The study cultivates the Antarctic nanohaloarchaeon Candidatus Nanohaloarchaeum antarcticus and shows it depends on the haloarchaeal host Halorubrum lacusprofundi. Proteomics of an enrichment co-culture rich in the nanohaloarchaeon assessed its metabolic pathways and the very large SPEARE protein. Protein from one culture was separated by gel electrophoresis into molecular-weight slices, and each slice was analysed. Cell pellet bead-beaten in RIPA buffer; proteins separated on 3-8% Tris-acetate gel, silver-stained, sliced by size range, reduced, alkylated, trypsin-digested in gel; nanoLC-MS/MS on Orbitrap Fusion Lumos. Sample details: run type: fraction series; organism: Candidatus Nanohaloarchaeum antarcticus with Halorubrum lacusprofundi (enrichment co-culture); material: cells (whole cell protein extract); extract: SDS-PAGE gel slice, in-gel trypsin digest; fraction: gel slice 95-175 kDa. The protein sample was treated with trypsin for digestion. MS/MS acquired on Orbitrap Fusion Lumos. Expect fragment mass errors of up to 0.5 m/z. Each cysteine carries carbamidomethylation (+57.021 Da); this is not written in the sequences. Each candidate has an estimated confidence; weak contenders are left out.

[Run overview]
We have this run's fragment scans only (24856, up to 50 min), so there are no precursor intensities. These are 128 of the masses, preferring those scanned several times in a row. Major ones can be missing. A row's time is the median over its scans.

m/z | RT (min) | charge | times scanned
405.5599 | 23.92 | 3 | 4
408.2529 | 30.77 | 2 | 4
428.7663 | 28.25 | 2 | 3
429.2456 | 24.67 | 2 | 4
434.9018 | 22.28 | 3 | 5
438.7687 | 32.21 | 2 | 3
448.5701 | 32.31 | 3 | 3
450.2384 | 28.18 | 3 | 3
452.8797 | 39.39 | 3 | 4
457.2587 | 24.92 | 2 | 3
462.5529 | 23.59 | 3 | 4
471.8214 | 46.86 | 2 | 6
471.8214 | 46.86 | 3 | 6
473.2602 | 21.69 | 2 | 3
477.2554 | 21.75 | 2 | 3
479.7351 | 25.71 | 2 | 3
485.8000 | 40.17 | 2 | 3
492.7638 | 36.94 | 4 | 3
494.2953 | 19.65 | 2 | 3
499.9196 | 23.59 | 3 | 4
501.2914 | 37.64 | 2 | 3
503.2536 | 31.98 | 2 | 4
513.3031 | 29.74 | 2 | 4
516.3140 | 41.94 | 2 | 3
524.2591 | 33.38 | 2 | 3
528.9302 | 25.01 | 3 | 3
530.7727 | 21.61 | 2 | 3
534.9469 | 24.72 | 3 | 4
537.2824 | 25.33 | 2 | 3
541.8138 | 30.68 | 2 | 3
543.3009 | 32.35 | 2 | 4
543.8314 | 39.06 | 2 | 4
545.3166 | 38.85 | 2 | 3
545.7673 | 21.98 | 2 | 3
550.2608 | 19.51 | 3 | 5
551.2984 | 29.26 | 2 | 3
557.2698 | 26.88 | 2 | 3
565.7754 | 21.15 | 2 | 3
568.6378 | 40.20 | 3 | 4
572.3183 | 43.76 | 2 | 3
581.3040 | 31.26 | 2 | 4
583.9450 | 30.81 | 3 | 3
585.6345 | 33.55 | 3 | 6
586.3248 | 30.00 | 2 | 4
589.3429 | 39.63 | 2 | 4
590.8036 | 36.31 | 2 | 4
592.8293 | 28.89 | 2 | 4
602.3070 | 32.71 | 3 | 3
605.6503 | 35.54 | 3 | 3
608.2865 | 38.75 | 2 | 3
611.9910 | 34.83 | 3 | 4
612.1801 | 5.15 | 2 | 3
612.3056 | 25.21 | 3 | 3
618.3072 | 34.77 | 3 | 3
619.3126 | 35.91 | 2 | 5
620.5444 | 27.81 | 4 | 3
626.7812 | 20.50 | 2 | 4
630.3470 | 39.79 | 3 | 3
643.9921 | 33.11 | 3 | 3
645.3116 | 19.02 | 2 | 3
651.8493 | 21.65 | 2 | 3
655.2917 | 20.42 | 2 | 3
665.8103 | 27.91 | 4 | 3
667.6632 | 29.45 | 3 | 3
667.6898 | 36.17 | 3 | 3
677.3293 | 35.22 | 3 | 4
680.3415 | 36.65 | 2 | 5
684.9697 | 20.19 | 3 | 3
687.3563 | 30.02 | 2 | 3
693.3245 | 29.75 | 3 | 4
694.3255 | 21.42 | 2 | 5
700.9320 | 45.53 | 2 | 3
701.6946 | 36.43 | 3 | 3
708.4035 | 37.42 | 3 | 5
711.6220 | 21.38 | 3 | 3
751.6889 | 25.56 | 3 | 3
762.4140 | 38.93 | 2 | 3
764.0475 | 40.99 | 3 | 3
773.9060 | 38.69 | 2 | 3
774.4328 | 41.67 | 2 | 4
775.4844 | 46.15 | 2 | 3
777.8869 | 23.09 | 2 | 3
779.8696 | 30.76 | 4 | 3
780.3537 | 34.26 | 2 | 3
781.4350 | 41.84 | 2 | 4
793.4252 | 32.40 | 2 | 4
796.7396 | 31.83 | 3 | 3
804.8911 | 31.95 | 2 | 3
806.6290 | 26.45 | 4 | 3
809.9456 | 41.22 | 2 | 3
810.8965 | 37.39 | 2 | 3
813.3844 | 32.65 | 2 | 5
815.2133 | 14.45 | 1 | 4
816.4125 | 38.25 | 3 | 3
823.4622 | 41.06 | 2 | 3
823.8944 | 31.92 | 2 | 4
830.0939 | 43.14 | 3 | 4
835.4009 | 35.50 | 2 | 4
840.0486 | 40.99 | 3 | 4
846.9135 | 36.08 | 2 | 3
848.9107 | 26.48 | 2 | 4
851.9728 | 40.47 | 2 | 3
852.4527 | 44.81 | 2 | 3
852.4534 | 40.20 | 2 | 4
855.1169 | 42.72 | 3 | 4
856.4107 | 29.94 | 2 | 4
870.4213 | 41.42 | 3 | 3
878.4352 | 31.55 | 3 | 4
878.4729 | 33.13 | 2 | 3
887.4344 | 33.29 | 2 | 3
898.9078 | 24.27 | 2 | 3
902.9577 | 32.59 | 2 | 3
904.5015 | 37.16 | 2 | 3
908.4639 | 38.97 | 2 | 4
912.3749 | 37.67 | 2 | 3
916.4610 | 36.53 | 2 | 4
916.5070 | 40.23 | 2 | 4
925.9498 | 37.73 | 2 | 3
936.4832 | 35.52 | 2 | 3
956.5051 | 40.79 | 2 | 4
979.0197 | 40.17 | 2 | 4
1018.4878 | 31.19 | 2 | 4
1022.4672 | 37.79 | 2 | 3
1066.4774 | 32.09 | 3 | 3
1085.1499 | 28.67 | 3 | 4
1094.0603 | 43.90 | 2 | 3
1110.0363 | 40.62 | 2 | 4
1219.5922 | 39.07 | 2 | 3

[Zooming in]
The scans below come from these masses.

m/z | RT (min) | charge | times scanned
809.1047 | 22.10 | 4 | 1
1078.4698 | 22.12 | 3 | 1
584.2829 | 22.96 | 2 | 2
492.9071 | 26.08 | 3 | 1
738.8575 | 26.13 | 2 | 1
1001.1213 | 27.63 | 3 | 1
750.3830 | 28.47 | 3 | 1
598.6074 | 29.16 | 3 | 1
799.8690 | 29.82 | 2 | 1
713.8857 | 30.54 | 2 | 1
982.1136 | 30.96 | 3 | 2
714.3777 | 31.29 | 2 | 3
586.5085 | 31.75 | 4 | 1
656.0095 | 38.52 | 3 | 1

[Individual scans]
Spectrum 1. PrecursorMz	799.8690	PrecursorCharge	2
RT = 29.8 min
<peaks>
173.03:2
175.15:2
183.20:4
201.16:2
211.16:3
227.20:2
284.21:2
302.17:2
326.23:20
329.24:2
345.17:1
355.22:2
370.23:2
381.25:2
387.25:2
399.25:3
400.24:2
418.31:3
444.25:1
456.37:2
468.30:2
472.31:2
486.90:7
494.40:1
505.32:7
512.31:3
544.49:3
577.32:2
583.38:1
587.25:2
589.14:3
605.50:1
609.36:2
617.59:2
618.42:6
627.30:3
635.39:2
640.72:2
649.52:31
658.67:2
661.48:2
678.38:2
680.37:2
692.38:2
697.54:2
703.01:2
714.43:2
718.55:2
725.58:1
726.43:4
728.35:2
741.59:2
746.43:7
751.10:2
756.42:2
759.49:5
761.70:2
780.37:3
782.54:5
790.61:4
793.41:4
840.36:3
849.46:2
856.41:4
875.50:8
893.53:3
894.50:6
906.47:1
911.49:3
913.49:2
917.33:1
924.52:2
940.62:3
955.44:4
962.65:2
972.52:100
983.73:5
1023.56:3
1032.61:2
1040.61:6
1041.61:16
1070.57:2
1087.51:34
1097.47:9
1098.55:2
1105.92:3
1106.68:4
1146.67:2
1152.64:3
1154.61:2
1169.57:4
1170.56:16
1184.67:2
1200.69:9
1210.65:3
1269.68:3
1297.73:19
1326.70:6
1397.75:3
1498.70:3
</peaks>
Suggested sequence: DGEPLDPEQLSGGER, almost certain, 99%
Marked peaks: y9 = 972.52; y10 = 1087.51; y12++ = 649.52; y12 = 1297.73; y11 = 1200.69; y8 = 875.50; y9++ = 486.90; y7 = 746.43; y5 = 505.32; y6 = 618.42; y9-NH3 = 955.44; b6 = 627.30; y10++ = 544.49; a12 = 1210.65; b4 = 399.25; b5 = 512.31; y4 = 418.31; y10-NH3 = 1070.57; b3 = 302.17; b2 = 173.03; y1 = 175.15

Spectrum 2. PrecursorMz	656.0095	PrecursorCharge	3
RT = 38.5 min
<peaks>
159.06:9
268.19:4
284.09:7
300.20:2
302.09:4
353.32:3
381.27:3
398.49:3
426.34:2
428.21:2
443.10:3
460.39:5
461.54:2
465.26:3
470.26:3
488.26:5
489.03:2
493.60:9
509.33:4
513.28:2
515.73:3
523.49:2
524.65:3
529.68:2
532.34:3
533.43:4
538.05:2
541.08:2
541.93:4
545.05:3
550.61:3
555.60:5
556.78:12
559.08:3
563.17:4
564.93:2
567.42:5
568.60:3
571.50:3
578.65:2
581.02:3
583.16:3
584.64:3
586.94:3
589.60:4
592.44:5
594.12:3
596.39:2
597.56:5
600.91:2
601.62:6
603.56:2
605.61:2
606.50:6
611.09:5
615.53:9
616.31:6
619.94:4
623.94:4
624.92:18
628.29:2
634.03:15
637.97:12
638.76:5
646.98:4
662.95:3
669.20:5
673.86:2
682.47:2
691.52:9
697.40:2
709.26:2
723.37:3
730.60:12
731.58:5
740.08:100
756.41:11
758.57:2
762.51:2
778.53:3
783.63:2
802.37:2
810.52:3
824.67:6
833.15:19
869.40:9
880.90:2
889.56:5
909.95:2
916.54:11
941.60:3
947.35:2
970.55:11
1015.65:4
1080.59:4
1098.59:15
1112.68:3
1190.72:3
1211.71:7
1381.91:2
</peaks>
Suggested sequence: TSLWPGLLQTLSHNENR, almost certain, 99%
Marked peaks: y13++ = 740.08; y14++ = 833.15; y9 = 1098.59; y8 = 970.55; y6 = 756.41; y12++ = 691.52; imm(W) = 159.06; y13+++ = 493.60; y7 = 869.40; y10 = 1211.71; y15++ = 889.56; b4 = 488.26; y11++ = 662.95; y4 = 532.34; b4-H2O = 470.26; y12 = 1381.91

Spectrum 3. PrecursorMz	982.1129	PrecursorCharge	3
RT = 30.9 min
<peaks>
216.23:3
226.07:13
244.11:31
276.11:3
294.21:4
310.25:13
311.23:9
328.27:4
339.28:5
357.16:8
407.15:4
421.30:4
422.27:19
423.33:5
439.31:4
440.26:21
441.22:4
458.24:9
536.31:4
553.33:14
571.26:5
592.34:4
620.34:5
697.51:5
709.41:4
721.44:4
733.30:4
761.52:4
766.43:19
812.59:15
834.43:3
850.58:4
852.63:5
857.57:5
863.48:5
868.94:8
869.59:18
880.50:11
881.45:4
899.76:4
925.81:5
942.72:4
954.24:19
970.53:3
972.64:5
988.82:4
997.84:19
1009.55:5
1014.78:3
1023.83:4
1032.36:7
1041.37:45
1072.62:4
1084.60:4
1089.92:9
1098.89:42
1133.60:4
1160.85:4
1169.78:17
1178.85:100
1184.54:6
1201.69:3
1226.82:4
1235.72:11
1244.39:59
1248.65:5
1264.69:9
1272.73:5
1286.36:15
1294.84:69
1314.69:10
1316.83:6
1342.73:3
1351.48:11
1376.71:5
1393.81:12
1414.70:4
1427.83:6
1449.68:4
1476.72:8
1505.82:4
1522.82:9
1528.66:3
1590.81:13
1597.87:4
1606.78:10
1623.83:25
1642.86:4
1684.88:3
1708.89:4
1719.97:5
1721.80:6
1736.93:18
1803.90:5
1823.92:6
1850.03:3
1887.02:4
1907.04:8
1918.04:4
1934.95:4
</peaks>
Suggested sequence: ENITMCDSSGIITEERVENGGVNEYK, almost certain, 99%
Marked peaks: y21++ = 1178.85; y23++ = 1294.84; y22++ = 1244.39; y19++ = 1041.37; y20++ = 1098.89; b2 = 244.11; y14 = 1623.83; b4-H2O = 440.26; y17++ = 954.24; y7 = 766.43; y18++ = 997.84; y3-NH3 = 422.27; y15 = 1736.93; y21-H2O++ = 1169.78; y14++ = 812.59; y4 = 553.33; y2 = 310.25; b2-H2O = 226.07; y12 = 1393.81; y24++ = 1351.48; y8 = 880.50; y14-NH3 = 1606.78; b19++ or y20-H2O++ = 1089.92; b4 = 458.24; y13 = 1522.82; y11 = 1264.69; y15++ = 868.94; b3 = 357.16; y17 = 1907.04; y9 = 1009.55; y12-NH3 = 1376.71; b3-H2O = 339.28; y12++ = 697.51; y3-NH3 M+1 = 423.33; b5-H2O = 571.26; y3-H2O = 421.30; y6 = 709.41; y3 = 439.31; y8 M+1 = 881.45; a2 = 216.23; y16 = 1850.03

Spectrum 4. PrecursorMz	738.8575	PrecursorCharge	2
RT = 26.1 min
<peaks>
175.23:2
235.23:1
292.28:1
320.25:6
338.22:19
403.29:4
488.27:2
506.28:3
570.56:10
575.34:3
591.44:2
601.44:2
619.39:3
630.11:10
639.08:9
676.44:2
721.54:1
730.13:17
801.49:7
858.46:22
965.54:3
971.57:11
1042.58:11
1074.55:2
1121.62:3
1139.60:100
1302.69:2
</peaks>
Suggested sequence: EAHPALGPEGDLDR, almost certain, 99%
Marked peaks: y11 = 1139.60; y8 = 858.46; b3 = 338.22; parent-H2O++ = 730.13; y9 = 971.57; y10 = 1042.58; y12-H2O++ = 630.11; y11++ = 570.56; y12++ = 639.08; y7 = 801.49; b3-H2O = 320.25; y3 = 403.29; b6 = 619.39; b5 = 506.28; y5 = 575.34; y11-H2O = 1121.62; b7 = 676.44; b11 = 1074.55; b5-H2O = 488.27; b6-H2O = 601.44; y1 = 175.23; b13 = 1302.69

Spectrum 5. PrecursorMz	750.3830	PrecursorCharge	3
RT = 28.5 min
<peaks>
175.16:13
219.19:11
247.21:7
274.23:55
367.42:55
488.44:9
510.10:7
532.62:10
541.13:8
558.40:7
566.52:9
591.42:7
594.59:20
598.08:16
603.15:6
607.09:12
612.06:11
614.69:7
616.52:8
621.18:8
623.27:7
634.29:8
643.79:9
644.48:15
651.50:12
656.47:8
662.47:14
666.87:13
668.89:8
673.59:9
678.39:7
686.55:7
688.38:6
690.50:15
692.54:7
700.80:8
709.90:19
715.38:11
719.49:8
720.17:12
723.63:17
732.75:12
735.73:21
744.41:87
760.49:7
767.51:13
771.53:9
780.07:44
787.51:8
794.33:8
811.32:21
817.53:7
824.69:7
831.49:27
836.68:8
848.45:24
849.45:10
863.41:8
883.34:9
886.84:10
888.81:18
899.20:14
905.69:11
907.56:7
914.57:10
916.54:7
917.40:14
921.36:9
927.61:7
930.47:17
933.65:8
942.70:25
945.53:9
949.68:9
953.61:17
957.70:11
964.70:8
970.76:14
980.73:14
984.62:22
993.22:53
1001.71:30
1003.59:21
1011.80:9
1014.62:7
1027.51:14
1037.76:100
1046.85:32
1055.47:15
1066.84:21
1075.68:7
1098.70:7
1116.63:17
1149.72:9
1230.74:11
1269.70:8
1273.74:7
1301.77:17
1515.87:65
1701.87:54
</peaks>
Suggested sequence: VFTSVRPESLNAVDADTRDR with an M+1 precursor, almost certain, 99%
Marked peaks: b19++ = 1037.76; parent-H2O+++ = 744.41; b14 = 1515.87; y6++ = 367.42; y4++ = 274.23; b16 = 1701.87; y14++ = 780.07; y18++ = 1001.71; y7 = 848.45; b9 = 1003.59; b10 = 1116.63; b12 = 1301.77; y8-NH3 = 930.47; b6 = 690.50; y5 or a6 = 662.47; y12++ = 666.87; y1 = 175.16; b12++ = 651.50; b11-H2O++ = 607.09; y6-H2O = 715.38; b11 = 1230.74; a2 = 219.19; y7 M+1 = 849.45; b13++ = 700.80; b7 = 787.51; b2 = 247.21; y11++ = 623.27; b10-H2O = 1098.70; y16++ = 907.56; y9++ = 510.10; b8 = 916.54

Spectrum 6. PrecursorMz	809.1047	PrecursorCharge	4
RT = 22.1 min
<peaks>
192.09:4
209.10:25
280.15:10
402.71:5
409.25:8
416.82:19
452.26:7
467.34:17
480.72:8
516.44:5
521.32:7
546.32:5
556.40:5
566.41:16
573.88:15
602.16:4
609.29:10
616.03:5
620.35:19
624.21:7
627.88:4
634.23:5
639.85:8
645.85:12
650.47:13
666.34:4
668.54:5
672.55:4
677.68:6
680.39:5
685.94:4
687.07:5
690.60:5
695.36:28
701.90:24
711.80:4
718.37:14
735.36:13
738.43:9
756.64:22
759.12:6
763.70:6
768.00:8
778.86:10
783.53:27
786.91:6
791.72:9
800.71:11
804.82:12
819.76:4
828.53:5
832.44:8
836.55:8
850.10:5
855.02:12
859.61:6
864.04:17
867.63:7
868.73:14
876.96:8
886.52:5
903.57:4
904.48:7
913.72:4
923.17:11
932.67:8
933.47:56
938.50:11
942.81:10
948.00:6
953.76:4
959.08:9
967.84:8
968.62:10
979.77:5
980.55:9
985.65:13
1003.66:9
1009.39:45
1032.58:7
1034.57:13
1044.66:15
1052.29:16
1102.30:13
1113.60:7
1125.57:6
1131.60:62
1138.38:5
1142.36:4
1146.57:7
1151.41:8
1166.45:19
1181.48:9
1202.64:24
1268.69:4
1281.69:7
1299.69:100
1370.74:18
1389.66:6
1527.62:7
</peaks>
Suggested sequence: AHAEGGGDHAGADAGDSGSDKAPAPTPTDVGSSDR, almost certain, 99%
Marked peaks: y13 = 1299.69; y11 = 1131.60; y9 = 933.47; y21++ or y33+++ = 1009.39; b8 = 695.36; b2 = 209.10; y12 = 1202.64; b24+++ = 701.90; y25++ = 1166.45; b9++ = 416.82; y6 = 620.35; y14 = 1370.74; y9++ = 467.34; b24++ = 1052.29; y11++ = 566.41; y22++ = 1044.66; b13++ = 573.88; b20++ = 868.73; y7-NH3 = 718.37; y13++ = 650.47; y7 = 735.36; y32+++ = 985.65; y10 = 1034.57; y23++ = 1102.30; b22+++ = 645.85; parent-H2O++++ = 804.82; y19++ = 923.17; b3 = 280.15; y31+++ = 942.81; b14++ = 609.29; y20++ = 980.55; b22-H2O++ = 959.08; y8 = 836.55; b22++ = 967.84; b21++ = 932.67; b9 = 832.44; b4 = 409.25; b11++ = 480.72; b10++ = 452.26; y5 = 521.32; y13-H2O = 1281.69; b13 = 1146.57; y11-H2O = 1113.60; b16 = 1389.66; b12++ = 516.44; y14++ = 685.94; b10 = 903.57

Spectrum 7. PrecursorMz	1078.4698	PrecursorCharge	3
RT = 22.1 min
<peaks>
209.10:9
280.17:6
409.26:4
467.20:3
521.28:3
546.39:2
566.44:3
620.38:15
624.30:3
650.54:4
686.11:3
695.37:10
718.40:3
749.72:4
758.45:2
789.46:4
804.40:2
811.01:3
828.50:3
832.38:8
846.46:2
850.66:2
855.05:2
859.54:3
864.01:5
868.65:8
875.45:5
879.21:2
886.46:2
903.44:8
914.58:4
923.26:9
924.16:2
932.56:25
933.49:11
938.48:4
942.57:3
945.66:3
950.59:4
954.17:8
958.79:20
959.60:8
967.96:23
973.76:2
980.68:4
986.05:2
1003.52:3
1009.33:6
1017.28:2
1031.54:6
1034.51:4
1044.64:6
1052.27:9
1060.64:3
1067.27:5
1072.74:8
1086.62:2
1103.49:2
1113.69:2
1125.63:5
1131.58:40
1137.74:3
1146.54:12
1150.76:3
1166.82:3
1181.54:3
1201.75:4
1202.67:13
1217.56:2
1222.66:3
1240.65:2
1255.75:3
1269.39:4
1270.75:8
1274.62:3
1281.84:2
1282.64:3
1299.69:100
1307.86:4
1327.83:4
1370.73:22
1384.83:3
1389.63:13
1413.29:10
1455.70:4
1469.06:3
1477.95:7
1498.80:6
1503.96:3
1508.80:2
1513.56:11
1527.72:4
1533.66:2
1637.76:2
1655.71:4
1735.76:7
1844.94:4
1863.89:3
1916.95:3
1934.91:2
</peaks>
The same neutral mass as scan 6, in a different charge state and at about the same time. The peaks in common include scan 6's y11, y11++, y12, y13, y14, y19++, y20++ and y22++.
Suggested sequence: AHAEGGGDHAGADAGDSGSDKAPAPTPTDVGSSDR, almost certain, 99%
Marked peaks: y13 = 1299.69; y11 = 1131.58; b21++ = 932.56; b22++ = 967.96; y14 = 1370.73; y6 = 620.38; b16 = 1389.63; y12 = 1202.67; b13 = 1146.54; y9 = 933.49; y33++ = 1513.56; y31++ = 1413.29; b8 = 695.37; b2 = 209.10; b24++ = 1052.27; y19++ = 923.26; b10 = 903.44; b9 = 832.38; b20++ = 868.65; y32++ = 1477.95; b20 = 1735.76; y15 = 1498.80; b3 = 280.17; b12 = 1031.54; y22++ = 1044.64; a10 = 875.45; b4 = 409.26; y10 = 1034.51; y19 = 1844.94; y20++ = 980.68; b29++ = 1307.86; y26++ = 1201.75; y28++ = 1327.83; y13-NH3 = 1282.64; y11++ = 566.44; y30++ = 1384.83; b19++ = 811.01; y5 = 521.28; b21 = 1863.89; y24++ = 1137.74; y7-NH3 = 718.40; b15 = 1274.62; b14 = 1217.56; a9 = 804.40; b22 = 1934.91; b18 = 1533.66

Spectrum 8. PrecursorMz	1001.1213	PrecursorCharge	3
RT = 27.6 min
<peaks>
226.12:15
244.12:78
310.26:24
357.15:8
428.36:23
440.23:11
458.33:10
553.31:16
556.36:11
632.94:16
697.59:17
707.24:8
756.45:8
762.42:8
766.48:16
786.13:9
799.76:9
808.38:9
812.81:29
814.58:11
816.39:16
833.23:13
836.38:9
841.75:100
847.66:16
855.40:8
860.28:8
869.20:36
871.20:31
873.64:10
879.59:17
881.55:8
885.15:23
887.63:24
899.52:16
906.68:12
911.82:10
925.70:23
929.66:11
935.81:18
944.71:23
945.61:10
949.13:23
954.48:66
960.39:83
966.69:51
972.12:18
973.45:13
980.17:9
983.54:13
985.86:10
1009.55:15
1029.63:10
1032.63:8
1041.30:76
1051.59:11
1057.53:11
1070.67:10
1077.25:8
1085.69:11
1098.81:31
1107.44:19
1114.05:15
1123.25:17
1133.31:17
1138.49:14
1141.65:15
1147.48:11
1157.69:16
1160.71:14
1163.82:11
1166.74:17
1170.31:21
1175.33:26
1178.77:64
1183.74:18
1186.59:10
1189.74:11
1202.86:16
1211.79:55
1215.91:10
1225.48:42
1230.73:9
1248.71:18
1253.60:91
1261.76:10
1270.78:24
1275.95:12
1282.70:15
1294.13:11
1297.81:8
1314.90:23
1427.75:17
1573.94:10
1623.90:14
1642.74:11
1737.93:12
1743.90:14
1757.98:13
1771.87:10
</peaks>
Suggested sequence: unidentified

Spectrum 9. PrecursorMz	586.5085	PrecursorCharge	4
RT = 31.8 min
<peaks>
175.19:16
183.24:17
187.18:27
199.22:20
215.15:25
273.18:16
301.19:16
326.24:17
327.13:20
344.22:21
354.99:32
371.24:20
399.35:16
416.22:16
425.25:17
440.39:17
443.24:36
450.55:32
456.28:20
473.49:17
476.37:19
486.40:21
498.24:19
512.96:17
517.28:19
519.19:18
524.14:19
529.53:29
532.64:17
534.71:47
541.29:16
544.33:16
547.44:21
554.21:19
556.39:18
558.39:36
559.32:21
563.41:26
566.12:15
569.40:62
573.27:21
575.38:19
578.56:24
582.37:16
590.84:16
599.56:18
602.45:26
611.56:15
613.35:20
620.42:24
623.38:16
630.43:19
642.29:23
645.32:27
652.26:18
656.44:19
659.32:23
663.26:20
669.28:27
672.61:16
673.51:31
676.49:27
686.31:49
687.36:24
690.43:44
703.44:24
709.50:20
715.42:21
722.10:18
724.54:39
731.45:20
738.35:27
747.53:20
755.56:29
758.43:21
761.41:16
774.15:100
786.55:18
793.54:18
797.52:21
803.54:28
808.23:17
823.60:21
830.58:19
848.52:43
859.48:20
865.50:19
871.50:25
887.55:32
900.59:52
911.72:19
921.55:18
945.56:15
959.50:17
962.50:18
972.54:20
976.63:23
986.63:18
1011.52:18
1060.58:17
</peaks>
Suggested sequence: unknown

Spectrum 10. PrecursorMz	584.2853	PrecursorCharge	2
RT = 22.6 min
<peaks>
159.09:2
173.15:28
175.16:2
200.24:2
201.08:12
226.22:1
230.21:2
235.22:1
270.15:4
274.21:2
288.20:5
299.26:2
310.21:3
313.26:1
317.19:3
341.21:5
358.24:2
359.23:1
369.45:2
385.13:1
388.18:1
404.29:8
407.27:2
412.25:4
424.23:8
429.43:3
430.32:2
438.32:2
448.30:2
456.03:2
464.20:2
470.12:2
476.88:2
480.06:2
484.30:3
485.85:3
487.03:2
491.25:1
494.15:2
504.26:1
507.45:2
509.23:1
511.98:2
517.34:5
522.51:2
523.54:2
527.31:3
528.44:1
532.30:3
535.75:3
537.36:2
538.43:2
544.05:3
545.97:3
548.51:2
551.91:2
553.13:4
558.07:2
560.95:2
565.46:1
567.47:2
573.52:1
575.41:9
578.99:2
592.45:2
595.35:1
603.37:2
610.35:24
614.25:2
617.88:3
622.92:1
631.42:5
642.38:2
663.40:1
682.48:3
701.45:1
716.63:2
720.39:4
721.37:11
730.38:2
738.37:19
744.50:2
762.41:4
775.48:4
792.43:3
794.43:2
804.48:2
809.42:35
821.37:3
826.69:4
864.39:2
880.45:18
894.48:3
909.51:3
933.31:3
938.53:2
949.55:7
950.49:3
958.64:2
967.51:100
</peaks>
Suggested sequence: SISAAQGENYK, almost certain, 99%
Marked peaks: y9 = 967.51; y7 = 809.42; a2 = 173.15; y5 = 610.35; y6 = 738.37; y8 = 880.45; b2 = 201.08; y6-NH3 = 721.37; parent-H2O++ = 575.41; y3 = 424.23; y9-H2O = 949.55; b4-H2O = 341.21; b3 = 288.20; b3-H2O = 270.15; b5-H2O = 412.25; y6-H2O = 720.39; y7-NH3 = 792.43; y2 = 310.21; y9++ = 484.30

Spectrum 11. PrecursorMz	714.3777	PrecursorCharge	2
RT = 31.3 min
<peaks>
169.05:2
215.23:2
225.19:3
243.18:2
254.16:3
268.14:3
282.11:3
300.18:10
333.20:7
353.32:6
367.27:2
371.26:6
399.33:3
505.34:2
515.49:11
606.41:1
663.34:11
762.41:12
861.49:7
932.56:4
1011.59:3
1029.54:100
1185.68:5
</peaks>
Suggested sequence: ELGVPAVVGTGN(deam)GTR, highly likely, 95%
Marked peaks: y11 = 1029.54; y8 = 762.41; y11++ = 515.49; y7 = 663.34; b3 = 300.18; y3 = 333.20; y9 = 861.49; a4 = 371.26; y13 = 1185.68; y10 = 932.56; b2-H2O = 225.19; y11-H2O = 1011.59; b4 = 399.33; b3-H2O = 282.11; b2 = 243.18; a2 = 215.23; y5 = 505.34; y6 = 606.41

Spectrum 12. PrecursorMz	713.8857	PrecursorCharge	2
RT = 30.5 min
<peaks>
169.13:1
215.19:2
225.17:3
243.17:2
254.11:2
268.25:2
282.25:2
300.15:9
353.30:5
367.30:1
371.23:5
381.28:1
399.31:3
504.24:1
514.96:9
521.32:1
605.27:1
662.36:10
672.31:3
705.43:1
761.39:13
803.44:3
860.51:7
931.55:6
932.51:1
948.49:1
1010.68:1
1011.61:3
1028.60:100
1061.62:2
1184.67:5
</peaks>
Compared with scan 11, this peptide measures about 0.98 Da lighter. Recurring here: scan 11's b2, b3 and b4.
Suggested sequence: ELGVPAVVGTGNGTR, almost certain, 99%
Marked peaks: y11 = 1028.60; y8 = 761.39; y7 = 662.36; y11++ = 514.96; b3 = 300.15; y9 = 860.51; y10 = 931.55; a4 = 371.23; y13 = 1184.67; b2-H2O = 225.17; y11-NH3 = 1011.61; b4 = 399.31; b2 = 243.17; a2 = 215.19; y10 M+1 = 932.51; b4-H2O = 381.28; y5 = 504.24

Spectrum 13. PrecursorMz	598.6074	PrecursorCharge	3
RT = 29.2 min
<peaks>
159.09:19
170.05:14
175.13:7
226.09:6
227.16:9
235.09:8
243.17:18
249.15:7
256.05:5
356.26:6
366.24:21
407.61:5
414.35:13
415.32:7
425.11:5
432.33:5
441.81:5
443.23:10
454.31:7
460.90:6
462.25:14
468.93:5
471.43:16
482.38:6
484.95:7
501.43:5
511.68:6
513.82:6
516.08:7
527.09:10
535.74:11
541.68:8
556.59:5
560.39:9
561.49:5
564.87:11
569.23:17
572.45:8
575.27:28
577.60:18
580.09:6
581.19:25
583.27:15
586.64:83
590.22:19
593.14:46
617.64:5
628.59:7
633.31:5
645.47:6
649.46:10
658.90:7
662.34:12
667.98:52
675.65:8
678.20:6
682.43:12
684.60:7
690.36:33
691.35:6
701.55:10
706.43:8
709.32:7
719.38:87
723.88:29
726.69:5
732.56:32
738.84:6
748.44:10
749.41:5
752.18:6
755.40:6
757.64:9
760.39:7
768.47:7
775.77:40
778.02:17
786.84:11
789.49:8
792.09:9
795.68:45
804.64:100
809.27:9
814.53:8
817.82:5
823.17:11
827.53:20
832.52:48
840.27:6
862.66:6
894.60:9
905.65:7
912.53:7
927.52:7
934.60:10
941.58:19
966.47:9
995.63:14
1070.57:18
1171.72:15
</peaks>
Suggested sequence: WGSEYTENHDLSSLR, almost certain, 99%
Marked peaks: y14++ = 804.64; y10++ = 586.64; y11++ = 667.98; y13++ = 775.77; y6 = 690.36; y12++ = 732.56; y5 = 575.27; y7 = 827.53; y8 = 941.58; imm(W) = 159.09; y9 = 1070.57; y8++ = 471.43; y10 = 1171.72; y4 = 462.25; y7++ = 414.35; y9++ = 535.74; b12-H2O++ = 701.55; y1 = 175.13; y6 M+1 = 691.35; b2-H2O = 226.09

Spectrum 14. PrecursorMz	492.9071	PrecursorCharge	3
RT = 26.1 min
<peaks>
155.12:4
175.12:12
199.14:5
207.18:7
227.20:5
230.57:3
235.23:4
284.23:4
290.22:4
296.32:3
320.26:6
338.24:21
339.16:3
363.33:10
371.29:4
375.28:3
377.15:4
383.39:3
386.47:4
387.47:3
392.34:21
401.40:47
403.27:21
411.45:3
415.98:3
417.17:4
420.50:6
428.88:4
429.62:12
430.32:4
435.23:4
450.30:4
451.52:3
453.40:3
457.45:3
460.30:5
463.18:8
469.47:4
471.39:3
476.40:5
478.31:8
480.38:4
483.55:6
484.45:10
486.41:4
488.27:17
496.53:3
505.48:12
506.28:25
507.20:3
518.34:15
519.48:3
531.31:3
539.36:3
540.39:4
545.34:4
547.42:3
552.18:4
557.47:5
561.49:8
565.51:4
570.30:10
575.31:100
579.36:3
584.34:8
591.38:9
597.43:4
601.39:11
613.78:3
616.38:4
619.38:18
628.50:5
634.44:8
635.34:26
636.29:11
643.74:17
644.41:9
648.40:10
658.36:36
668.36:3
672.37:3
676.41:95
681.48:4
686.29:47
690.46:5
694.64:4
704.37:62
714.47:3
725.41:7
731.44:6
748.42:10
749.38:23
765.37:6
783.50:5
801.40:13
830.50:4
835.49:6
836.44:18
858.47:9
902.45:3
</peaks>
The same neutral mass as scan 4, in a different charge state and at about the same time. Recurring here: scan 4's b6, b7, y1, y3, y5, y7, y8 and y11++.
Suggested sequence: EAHPALGPEGDLDR, almost certain, 99%
Marked peaks: y5 = 575.31; b7 = 676.41; y6 = 704.37; y7++ = 401.40; b7-H2O = 658.36; b5 = 506.28; b3 = 338.24; y7-H2O++ = 392.34; y3 = 403.27; b6 = 619.38; b5-H2O = 488.27; y4 = 518.34; y7 = 801.40; y8++ = 429.62; y1 = 175.12; b6-H2O = 601.39; y11++ = 570.30; y8 = 858.47; a6 = 591.38; y11-H2O++ = 561.49; a5 = 478.31; b4 = 435.23; y2 = 290.22; b5 M+1 = 507.20; y4 M+1 = 519.48; b9 = 902.45

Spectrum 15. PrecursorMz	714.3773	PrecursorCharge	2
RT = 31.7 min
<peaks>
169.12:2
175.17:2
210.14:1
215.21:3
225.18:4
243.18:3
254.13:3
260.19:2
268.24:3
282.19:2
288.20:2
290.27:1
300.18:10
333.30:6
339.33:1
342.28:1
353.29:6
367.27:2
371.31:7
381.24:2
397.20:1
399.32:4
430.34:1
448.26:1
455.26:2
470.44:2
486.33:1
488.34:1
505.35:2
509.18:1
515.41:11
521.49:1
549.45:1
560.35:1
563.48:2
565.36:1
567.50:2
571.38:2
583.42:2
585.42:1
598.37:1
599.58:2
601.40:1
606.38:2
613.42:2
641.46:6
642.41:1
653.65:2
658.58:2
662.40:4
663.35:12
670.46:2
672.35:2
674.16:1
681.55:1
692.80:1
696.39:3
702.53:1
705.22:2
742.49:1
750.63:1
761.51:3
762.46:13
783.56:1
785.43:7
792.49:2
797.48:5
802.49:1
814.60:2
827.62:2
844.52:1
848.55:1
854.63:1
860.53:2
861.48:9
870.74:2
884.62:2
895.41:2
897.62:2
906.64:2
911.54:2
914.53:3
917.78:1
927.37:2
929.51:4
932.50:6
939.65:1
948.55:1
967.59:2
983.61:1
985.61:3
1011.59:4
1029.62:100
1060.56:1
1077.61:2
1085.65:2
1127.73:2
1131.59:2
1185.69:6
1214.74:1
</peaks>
The same precursor as scan 11 and at about the same time. The peaks in common include that scan's y6, y7, y8, y9, y10, y11, y11++ and y13.
Suggested sequence: ELGVPAVVGTGN(deam)GTR, almost certain, 98%
Marked peaks: y11 = 1029.62; y8 = 762.46; y7 = 663.35; y11++ = 515.41; b3 = 300.18; y9 = 861.48; a4 = 371.31; y3 = 333.30; y13 = 1185.69; y10 = 932.50; b2-H2O = 225.18; y11-H2O = 1011.59; b4 = 399.32; b2 = 243.18; y10-H2O = 914.53; a2 = 215.21; b3-H2O = 282.19; y6 = 606.38

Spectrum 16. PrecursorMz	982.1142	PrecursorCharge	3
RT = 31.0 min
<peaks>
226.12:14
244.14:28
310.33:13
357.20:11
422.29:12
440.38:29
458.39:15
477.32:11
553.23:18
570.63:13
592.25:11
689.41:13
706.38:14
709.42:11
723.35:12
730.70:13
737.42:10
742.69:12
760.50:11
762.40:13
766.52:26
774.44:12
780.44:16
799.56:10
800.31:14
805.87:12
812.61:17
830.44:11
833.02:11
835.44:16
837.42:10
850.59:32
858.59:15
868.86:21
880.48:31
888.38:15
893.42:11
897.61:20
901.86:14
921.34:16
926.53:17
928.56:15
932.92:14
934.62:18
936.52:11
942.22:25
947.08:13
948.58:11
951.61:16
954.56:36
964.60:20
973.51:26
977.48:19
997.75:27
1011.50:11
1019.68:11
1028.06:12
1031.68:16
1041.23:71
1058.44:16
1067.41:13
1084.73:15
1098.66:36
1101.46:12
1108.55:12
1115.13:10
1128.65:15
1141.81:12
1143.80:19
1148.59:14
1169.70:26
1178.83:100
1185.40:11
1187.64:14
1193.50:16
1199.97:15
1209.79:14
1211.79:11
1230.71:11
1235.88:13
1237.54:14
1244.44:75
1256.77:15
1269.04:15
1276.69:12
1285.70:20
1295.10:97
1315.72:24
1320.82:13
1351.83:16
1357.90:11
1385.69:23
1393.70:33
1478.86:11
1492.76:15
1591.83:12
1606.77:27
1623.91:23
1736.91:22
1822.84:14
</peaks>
Same precursor as scan 3 and at about the same time. The peaks in common include scan 3's y14, y14++, y15, y18++, y19++, y20++, y21++ and y22++.
Suggested sequence: ENITMCDSSGIITEERVENGGVNEYK, almost certain, 99%
Marked peaks: y21++ = 1178.83; y22++ = 1244.44; y19++ = 1041.23; y20++ = 1098.66; y12 = 1393.70; y8 = 880.48; b2 = 244.14; y18++ = 997.75; y14-NH3 = 1606.77; y7 = 766.52; y14 = 1623.91; y15 = 1736.91; y4 = 553.23; y14++ = 812.61; b4 = 458.39; b22-H2O++ = 1187.64; b2-H2O = 226.12; y2 = 310.33; y10 = 1108.55; y3-NH3 = 422.29; y6 = 709.42; b3 = 357.20

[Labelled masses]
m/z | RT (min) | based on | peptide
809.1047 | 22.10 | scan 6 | AHAEGGGDHAGADAGDSGSDKAPAPTPTDVGSSDR
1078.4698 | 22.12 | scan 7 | AHAEGGGDHAGADAGDSGSDKAPAPTPTDVGSSDR
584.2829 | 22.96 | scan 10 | SISAAQGENYK
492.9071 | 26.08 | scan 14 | EAHPALGPEGDLDR
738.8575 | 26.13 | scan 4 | EAHPALGPEGDLDR
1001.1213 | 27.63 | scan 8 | unassigned
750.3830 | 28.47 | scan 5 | VFTSVRPESLNAVDADTRDR with an M+1 precursor
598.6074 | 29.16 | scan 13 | WGSEYTENHDLSSLR
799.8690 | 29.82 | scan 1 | DGEPLDPEQLSGGER
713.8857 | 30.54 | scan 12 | ELGVPAVVGTGNGTR
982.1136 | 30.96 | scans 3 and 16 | ENITMCDSSGIITEERVENGGVNEYK
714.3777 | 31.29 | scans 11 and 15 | ELGVPAVVGTGN(deam)GTR
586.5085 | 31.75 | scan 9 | unassigned
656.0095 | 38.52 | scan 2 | TSLWPGLLQTLSHNENR